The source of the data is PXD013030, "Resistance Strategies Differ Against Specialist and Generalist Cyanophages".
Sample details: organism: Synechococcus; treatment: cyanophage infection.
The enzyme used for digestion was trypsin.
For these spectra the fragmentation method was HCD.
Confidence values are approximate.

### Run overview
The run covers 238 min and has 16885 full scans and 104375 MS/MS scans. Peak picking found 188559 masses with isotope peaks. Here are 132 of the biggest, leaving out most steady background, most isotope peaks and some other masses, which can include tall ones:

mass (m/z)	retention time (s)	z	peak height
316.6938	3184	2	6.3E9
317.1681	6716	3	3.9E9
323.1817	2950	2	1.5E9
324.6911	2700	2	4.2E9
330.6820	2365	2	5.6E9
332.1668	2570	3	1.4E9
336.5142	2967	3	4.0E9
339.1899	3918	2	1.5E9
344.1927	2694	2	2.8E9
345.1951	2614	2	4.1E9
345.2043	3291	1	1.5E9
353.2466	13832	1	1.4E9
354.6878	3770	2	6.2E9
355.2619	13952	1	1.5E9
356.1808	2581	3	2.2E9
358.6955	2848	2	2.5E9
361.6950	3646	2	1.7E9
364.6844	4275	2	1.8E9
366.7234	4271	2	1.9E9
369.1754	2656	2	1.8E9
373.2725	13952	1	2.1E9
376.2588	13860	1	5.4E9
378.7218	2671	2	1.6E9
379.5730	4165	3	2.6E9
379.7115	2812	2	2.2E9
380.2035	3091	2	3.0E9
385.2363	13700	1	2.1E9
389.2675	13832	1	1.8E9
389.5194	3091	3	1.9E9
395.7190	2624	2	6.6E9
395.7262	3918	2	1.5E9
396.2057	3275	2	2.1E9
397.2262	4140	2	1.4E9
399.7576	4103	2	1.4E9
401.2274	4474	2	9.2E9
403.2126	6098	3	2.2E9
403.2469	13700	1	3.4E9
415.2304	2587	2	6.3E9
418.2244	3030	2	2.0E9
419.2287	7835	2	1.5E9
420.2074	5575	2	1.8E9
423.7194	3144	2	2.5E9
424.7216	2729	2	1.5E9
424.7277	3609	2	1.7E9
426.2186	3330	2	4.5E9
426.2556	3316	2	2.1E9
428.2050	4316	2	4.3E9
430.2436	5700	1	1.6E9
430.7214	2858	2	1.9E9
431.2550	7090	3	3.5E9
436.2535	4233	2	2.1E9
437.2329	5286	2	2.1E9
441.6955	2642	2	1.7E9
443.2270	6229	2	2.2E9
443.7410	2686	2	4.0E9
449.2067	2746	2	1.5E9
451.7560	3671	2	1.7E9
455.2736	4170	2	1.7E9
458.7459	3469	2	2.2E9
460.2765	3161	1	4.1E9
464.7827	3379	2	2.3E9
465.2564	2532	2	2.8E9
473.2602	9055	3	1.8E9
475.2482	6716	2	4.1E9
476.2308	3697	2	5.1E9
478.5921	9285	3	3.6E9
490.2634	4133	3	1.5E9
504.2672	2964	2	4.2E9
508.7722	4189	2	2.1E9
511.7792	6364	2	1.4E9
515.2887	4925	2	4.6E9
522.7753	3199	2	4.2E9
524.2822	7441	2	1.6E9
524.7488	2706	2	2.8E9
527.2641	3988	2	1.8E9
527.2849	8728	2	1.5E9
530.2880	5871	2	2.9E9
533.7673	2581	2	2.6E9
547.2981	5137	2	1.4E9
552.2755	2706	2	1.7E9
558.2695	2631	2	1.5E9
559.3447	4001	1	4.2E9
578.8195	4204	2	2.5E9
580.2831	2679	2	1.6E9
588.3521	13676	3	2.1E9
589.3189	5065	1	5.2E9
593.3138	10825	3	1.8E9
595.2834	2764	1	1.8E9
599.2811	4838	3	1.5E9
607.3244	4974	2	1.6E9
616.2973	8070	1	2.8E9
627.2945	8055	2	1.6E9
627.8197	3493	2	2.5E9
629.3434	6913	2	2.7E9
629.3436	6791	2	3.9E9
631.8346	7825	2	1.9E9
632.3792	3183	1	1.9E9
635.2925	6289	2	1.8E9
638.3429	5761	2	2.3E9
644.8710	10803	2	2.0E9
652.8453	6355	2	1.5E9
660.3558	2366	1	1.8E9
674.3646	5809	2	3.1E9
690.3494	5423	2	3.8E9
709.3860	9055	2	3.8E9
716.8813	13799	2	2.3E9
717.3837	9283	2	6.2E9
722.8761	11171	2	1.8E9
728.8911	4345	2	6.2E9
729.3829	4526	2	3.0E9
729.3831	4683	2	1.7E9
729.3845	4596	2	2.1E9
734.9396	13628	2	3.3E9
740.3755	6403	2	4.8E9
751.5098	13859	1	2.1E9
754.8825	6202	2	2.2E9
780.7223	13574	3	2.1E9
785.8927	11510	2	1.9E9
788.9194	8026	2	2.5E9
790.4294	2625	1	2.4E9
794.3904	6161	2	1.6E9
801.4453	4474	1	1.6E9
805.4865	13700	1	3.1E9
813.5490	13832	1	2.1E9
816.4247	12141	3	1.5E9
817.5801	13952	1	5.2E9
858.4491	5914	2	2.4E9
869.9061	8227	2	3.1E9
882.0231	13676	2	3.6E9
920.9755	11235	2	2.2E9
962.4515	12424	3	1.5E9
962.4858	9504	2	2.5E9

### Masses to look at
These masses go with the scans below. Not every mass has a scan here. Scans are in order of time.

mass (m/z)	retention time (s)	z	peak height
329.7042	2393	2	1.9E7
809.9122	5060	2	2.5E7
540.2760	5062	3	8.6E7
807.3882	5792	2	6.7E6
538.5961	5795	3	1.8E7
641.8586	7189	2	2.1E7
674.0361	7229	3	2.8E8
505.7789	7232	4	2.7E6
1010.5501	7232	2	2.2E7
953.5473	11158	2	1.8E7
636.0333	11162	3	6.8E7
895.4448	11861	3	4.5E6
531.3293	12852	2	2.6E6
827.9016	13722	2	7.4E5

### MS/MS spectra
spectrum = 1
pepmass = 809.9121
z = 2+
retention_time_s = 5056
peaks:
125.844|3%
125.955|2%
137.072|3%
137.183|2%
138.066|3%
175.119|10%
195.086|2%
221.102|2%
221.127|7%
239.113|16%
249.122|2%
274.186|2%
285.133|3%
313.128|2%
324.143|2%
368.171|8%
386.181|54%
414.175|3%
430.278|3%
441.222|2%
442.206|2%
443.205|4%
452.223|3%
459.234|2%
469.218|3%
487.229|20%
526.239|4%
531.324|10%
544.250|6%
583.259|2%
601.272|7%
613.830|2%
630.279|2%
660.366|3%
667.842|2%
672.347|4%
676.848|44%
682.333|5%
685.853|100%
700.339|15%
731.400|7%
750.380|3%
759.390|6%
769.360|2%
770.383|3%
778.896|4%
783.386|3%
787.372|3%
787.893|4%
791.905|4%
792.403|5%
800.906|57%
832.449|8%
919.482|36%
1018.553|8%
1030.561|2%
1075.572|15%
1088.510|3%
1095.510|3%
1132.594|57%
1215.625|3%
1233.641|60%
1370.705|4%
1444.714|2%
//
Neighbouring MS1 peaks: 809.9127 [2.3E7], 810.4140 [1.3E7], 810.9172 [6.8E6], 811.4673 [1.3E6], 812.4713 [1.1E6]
Fragment matches:
ion	m/z
y_1	175.12
y_2	274.19
y_4	430.28
y_5	531.32
y_6	660.37
y_7	731.40
y_8	832.45
y_9	919.48
y_10	1018.55
y_11	1075.57
y_12	1132.59
y_13	1233.64
y_14	1370.71
y_14++	685.85
y_15++	759.39
b_2	249.12
b_3	386.18
b_4	487.23
b_5	544.25
b_6	601.27
b_7	700.34
b_8	787.37
b_15	1444.71
y_13-H2O	1215.63
y_14-H2O++	676.85
y_15-H2O++	750.38
b_3-H2O	368.17
b_4-H2O	469.22
b_5-H2O	526.24
b_6-H2O	583.26
b_7-H2O	682.33
b_8-H2O	769.36
a_2	221.13
a_4	459.23
a_7	672.35
precursor-H2O++	800.91
HT-H2O internal	221.10
HT internal	239.11
FH internal	285.13
FHTG internal	443.21
Peptide call: TFHTGGVSTAETGVVR
P(correct): 99%

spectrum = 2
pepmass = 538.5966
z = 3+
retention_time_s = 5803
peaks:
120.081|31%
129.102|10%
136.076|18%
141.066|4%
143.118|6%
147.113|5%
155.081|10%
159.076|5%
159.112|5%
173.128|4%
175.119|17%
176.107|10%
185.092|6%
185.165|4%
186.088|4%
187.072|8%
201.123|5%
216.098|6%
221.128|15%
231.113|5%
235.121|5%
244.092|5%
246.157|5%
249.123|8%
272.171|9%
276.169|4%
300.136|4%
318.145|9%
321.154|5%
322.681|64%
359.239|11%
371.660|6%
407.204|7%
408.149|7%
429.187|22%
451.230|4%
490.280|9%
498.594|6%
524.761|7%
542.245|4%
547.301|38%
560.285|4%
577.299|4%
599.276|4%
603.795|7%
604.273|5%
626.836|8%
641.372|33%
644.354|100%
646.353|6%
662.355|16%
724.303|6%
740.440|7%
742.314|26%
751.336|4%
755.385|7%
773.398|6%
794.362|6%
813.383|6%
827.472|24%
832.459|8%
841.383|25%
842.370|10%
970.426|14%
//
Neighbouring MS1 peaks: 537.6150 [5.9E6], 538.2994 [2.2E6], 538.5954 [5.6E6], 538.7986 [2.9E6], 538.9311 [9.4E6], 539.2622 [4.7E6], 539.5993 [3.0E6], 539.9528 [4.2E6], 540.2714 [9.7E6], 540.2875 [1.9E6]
Fragment matches:
ion	m/z
y_1	175.12
y_2	246.16
y_3	359.24
y_4	490.28
y_5	547.30
y_6	644.35
y_6++	322.68
y_7	773.40
b_3	429.19
b_6	742.31
b_6++	371.66
b_7	841.38
b_8	970.43
y_7-H2O	755.39
b_6-H2O	724.30
a_7	813.38
PG internal	155.08
PS internal	185.09
HP internal	235.12
PSEVE internal	542.25
Y immonium	136.08
Peptide call: YQHPSEVEPGMLAR
P(correct): 99%

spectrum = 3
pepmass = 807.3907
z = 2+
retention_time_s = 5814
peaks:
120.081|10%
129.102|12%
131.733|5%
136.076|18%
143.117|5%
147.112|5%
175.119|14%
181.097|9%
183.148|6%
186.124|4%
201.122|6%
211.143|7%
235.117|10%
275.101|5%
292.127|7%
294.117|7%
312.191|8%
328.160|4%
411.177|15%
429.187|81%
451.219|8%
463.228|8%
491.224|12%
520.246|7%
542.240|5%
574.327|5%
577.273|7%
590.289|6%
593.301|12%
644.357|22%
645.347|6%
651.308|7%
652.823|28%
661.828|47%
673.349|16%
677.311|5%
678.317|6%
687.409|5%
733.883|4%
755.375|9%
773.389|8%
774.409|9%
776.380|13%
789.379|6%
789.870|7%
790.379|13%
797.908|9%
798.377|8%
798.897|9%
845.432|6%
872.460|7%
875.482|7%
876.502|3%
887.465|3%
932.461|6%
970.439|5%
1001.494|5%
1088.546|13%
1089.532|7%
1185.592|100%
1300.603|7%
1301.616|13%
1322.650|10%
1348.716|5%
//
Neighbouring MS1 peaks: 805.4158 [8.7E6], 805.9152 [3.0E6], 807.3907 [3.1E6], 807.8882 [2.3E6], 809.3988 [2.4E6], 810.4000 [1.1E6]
The same neutral mass as scan 2, at another charge and at about the same time. Shared peaks include that scan's b_3, b_8, y_1, y_6 and y_7.
Fragment matches:
ion	m/z
y_1	175.12
y_6	644.36
y_7	773.39
y_8	872.46
y_9	1001.49
y_10	1088.55
y_11	1185.59
y_11++	593.30
y_12	1322.65
y_12++	661.83
b_2	292.13
b_3	429.19
b_8	970.44
y_7-H2O	755.38
y_12-H2O++	652.82
b_2-NH3	275.10
b_3-H2O	411.18
precursor-H2O++	798.38
HP internal	235.12
Y immonium	136.08
Peptide call: YQHPSEVEPGMLAR
P(correct): 99%

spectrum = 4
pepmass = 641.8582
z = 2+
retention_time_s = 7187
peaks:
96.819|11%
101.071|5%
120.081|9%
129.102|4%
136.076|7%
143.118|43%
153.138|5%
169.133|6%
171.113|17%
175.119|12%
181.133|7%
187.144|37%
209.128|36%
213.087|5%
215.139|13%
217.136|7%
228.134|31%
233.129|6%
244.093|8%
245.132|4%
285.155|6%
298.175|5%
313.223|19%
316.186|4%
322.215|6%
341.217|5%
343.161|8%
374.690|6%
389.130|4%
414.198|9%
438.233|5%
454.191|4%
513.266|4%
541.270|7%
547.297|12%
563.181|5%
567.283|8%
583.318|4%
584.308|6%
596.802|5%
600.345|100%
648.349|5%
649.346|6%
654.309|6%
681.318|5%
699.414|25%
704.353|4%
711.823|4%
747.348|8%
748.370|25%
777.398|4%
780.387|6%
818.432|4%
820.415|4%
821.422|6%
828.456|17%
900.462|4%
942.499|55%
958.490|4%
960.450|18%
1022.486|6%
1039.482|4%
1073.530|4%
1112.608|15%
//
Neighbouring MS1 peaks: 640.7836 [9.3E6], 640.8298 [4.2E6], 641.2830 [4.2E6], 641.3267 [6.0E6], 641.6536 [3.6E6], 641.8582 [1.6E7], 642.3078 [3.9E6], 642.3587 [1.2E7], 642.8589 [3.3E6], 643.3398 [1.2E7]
Fragment matches:
ion	m/z
y_1	175.12
y_6	600.35
y_7	699.41
y_8	828.46
y_9	942.50
y_11	1112.61
b_2	171.11
b_3	228.13
b_4	341.22
b_6	584.31
y_6-NH3	583.32
b_5-NH3	438.23
a_2	143.12
a_4	313.22
NE internal	244.09
GIN internal	285.16
NEV internal	343.16
GINE internal	414.20
Peptide call: AVGINEVPSGLAR
P(correct): 99%

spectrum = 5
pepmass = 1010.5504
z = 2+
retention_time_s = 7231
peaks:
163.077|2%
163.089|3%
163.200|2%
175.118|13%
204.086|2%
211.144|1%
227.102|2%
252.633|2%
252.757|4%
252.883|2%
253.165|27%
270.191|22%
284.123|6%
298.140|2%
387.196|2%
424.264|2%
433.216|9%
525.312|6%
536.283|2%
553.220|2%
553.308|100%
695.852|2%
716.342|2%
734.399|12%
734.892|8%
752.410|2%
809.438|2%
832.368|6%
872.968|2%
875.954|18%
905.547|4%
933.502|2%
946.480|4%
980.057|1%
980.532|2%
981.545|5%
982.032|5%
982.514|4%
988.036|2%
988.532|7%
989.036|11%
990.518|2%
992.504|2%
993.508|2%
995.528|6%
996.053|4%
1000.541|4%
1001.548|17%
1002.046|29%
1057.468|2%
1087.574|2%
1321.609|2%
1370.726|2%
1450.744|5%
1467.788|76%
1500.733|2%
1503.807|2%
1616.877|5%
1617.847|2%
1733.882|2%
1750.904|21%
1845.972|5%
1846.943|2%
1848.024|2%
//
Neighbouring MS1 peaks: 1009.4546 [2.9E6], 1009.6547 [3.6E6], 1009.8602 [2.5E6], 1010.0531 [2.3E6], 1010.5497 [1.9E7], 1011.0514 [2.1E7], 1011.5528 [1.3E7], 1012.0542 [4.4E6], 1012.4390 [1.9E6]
Fragment matches:
ion	m/z
y_1	175.12
y_9	1000.54
y_10	1087.57
y_13	1370.73
y_14	1467.79
y_14++	734.40
y_17	1750.90
y_17++	875.95
b_2	270.19
b_4	424.26
b_5	553.31
b_9	933.50
b_14++	695.85
b_15	1503.81
b_16	1616.88
b_17++	872.97
b_18	1845.97
y_3-NH3	387.20
y_14-NH3	1450.74
y_17-NH3	1733.88
b_2-NH3	253.17
b_5-NH3	536.28
a_5	525.31
precursor-H2O++	1001.55
precursor-NH3++	1002.05
EP internal	227.10
PGE internal	284.12
Peptide call: LRPGEPPSVSGGQQLLQTR
P(correct): 99%

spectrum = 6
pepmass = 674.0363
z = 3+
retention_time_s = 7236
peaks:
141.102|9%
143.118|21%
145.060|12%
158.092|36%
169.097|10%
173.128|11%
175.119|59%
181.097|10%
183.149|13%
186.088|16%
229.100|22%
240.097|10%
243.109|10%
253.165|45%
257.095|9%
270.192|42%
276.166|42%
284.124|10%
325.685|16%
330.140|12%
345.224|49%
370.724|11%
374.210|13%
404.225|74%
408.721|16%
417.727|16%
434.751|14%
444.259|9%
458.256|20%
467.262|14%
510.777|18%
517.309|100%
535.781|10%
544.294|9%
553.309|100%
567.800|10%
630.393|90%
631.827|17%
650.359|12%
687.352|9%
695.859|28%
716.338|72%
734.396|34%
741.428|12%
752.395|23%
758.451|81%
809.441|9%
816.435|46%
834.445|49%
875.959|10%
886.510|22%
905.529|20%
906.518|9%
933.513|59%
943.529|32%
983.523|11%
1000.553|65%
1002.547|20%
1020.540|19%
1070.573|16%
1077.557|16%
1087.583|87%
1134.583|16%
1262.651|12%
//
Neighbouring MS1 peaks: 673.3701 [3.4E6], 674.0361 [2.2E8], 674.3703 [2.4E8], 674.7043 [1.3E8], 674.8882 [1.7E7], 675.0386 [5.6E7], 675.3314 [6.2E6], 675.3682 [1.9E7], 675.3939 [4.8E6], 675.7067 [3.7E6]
The same neutral mass as scan 5, in a different charge state and at about the same time. Recurring here: scan 5's b_5, b_9, b_14++, y_1, y_9, y_10, y_14++ and y_17++.
Fragment matches:
ion	m/z
y_1	175.12
y_2	276.17
y_3	404.23
y_4	517.31
y_5	630.39
y_6	758.45
y_7	886.51
y_8	943.53
y_9	1000.55
y_10	1087.58
y_10++	544.29
y_14++	734.40
y_17++	875.96
b_2	270.19
b_5	553.31
b_6	650.36
b_6++	325.69
b_7++	374.21
b_8	834.45
b_8++	417.73
b_9	933.51
b_9++	467.26
b_10	1020.54
b_10++	510.78
b_12	1134.58
b_12++	567.80
b_13	1262.65
b_13++	631.83
b_14++	695.86
b_15++	752.40
y_1-NH3	158.09
y_6-NH3	741.43
y_6-H2O++	370.72
y_7-H2O++	434.75
y_9-NH3	983.52
y_10-NH3++	535.78
b_2-NH3	253.17
b_8-H2O	816.44
b_8-H2O++	408.72
b_9-H2O++	458.26
SG internal	145.06
GQ internal	186.09
GGQ internal	243.11
PGE internal	284.12
SGGQ internal	330.14
Peptide call: LRPGEPPSVSGGQQLLQTR
P(correct): 99%

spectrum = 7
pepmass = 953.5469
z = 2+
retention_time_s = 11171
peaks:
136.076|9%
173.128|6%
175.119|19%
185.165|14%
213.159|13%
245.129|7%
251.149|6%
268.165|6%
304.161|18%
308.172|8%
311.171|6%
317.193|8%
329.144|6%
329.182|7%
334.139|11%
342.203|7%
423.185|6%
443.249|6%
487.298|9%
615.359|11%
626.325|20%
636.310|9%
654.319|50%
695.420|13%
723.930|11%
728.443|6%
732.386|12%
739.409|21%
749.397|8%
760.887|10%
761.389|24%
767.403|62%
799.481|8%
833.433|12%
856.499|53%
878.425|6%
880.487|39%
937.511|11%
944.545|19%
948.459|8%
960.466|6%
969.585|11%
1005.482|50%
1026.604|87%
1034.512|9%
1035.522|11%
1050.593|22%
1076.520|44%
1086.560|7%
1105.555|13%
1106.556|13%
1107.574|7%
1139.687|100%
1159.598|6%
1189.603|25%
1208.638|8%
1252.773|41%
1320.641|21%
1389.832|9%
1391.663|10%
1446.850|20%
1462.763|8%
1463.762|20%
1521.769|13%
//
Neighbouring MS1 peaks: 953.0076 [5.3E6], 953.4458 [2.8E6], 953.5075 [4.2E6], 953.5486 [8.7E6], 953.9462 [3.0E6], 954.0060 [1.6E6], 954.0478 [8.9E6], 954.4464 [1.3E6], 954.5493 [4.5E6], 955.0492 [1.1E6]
Fragment matches:
ion	m/z
y_1	175.12
y_3	317.19
y_5	487.30
y_6	615.36
y_7	728.44
y_8	799.48
y_9	856.50
y_10	969.59
y_11	1026.60
y_12	1139.69
y_13	1252.77
y_14	1389.83
y_14++	695.42
y_15	1446.85
y_15++	723.93
b_7	654.32
b_8	767.40
b_9	880.49
b_10	937.51
b_11	1050.59
b_4-H2O	329.14
b_7-H2O	636.31
b_8-H2O	749.40
a_7	626.33
a_8	739.41
precursor-H2O++	944.55
HI internal	251.15
LGH internal	308.17
Peptide call: GTTSLGHIIGIGAIQGLAAR
P(correct): 99%

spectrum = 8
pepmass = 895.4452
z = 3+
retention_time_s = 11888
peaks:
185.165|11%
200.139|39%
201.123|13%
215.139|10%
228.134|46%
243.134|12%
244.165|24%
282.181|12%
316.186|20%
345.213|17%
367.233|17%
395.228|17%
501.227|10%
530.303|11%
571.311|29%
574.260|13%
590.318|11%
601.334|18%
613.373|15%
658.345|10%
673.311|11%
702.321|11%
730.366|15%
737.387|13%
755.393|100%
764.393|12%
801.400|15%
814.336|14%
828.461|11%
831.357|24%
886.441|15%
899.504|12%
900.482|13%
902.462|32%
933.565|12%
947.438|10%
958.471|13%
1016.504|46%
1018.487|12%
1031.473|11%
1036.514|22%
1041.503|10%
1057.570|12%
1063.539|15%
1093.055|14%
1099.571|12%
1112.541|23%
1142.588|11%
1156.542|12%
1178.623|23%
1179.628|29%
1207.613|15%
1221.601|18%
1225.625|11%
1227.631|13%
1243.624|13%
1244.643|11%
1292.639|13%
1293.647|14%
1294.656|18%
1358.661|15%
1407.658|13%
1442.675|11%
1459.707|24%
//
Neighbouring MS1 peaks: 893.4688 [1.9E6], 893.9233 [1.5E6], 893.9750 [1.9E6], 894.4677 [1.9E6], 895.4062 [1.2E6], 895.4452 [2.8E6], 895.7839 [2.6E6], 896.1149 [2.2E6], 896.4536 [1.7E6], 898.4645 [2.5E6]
Fragment matches:
ion	m/z
y_2	244.17
y_3	345.21
y_5	571.31
y_6	658.35
y_7	755.39
y_8	902.46
y_9	1016.50
y_11	1243.62
y_12	1358.66
y_13	1459.71
b_2	228.13
b_5	574.26
b_7	702.32
b_10	1041.50
b_11	1112.54
b_12	1225.63
y_7-H2O	737.39
y_13-NH3	1442.68
b_8-NH3	814.34
b_12-H2O	1207.61
a_2	200.14
LS internal	201.12
IT internal	215.14
PLA internal	282.18
Peptide call: NLSC(cam)VGAEPLAITDNLNFPSPETPK
P(correct): 99%

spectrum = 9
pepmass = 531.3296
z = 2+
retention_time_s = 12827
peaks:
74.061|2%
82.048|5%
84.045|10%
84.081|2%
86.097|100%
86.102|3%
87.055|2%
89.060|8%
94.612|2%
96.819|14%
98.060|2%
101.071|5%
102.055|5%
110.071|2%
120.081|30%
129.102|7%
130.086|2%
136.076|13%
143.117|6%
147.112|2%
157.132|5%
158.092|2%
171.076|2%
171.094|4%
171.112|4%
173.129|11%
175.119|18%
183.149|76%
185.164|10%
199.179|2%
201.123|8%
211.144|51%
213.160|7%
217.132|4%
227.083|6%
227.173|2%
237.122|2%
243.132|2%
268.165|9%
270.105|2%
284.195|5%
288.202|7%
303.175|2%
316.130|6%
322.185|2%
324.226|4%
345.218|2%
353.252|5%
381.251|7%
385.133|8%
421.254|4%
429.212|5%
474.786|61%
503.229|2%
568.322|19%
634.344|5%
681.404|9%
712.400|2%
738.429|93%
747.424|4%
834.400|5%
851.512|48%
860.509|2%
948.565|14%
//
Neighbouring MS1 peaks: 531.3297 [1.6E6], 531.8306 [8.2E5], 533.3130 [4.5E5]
Fragment matches:
ion	m/z
y_1	175.12
y_2	322.19
y_3	421.25
y_4	568.32
y_5	681.40
y_6	738.43
y_7	851.51
y_8	948.57
y_8++	474.79
b_2	211.14
b_3	324.23
b_4	381.25
y_1-NH3	158.09
a_2	183.15
a_4	353.25
IG-CO internal	143.12
IG internal	171.11
PIG internal	268.17
IGL internal	284.20
L/I immonium	86.10
F immonium	120.08
Peptide call: LPIGLFVFR
P(correct): 99%

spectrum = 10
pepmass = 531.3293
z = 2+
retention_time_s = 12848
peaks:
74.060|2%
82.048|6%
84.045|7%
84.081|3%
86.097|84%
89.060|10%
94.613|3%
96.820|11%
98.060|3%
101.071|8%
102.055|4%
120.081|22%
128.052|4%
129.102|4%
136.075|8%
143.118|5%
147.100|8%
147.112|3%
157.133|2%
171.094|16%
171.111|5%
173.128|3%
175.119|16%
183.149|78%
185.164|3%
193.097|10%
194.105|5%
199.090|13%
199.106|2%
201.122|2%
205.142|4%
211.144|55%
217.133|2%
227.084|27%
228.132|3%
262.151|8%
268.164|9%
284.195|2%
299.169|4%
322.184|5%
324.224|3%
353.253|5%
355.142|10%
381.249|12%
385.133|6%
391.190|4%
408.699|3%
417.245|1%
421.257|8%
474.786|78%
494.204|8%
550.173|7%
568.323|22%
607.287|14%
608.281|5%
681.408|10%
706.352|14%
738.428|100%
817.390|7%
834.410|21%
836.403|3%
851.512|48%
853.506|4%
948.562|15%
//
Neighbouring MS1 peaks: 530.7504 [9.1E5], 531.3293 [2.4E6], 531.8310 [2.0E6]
The same precursor as scan 9 and at about the same time. Recurring here: scan 9's y_2, y_3, y_4, y_5, y_6, y_7, y_8 and y_8++.
Fragment matches:
ion	m/z
y_1	175.12
y_2	322.18
y_3	421.26
y_4	568.32
y_5	681.41
y_6	738.43
y_7	851.51
y_8	948.56
y_8++	474.79
b_2	211.14
b_3	324.22
b_4	381.25
a_2	183.15
a_4	353.25
IG-CO internal	143.12
IG internal	171.11
PIG internal	268.16
IGL internal	284.20
L/I immonium	86.10
F immonium	120.08
Peptide call: LPIGLFVFR
P(correct): 99%

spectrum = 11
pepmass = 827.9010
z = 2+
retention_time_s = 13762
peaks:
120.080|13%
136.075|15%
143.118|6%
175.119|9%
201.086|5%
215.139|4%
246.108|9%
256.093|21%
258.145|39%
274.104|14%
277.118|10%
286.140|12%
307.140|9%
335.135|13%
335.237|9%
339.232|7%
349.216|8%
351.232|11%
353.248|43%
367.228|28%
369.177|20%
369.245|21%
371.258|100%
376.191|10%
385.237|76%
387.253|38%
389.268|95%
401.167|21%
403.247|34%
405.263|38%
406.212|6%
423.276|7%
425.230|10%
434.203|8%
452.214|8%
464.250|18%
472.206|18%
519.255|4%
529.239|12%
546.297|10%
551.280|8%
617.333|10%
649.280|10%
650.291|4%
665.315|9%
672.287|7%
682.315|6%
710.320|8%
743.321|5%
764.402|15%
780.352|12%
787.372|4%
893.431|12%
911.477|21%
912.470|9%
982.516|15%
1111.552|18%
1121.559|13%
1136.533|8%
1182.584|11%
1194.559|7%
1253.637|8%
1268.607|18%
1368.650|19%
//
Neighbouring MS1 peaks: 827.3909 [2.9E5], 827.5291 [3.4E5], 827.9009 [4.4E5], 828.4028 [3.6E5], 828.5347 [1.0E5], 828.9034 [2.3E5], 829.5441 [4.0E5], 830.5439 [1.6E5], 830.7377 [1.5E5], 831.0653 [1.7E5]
Fragment matches:
ion	m/z
y_4	464.25
y_6	665.32
y_7	780.35
y_8	893.43
y_10	1121.56
y_11	1268.61
b_2	274.10
b_5	649.28
b_2-H2O	256.09
b_3-H2O	369.18
a_2	246.11
F immonium	120.08
Y immonium	136.08
Peptide call: (cam)-DTLFDLLDSNPGYK
P(correct): 45%
Also possible: D(cam)TLFDLLDSNPGYK [20%]
These differ only in where the modification sits.

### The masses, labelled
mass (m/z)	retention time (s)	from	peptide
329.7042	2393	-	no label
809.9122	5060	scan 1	TFHTGGVSTAETGVVR
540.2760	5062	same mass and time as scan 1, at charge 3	TFHTGGVSTAETGVVR
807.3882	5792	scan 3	YQHPSEVEPGMLAR
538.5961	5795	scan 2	YQHPSEVEPGMLAR
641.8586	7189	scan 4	AVGINEVPSGLAR
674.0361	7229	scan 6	LRPGEPPSVSGGQQLLQTR
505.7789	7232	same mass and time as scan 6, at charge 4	LRPGEPPSVSGGQQLLQTR
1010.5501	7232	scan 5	LRPGEPPSVSGGQQLLQTR
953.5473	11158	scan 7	GTTSLGHIIGIGAIQGLAAR
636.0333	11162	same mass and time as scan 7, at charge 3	GTTSLGHIIGIGAIQGLAAR
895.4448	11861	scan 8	NLSC(cam)VGAEPLAITDNLNFPSPETPK
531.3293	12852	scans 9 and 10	LPIGLFVFR
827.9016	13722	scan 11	(cam)-DTLFDLLDSNPGYK (only a guess)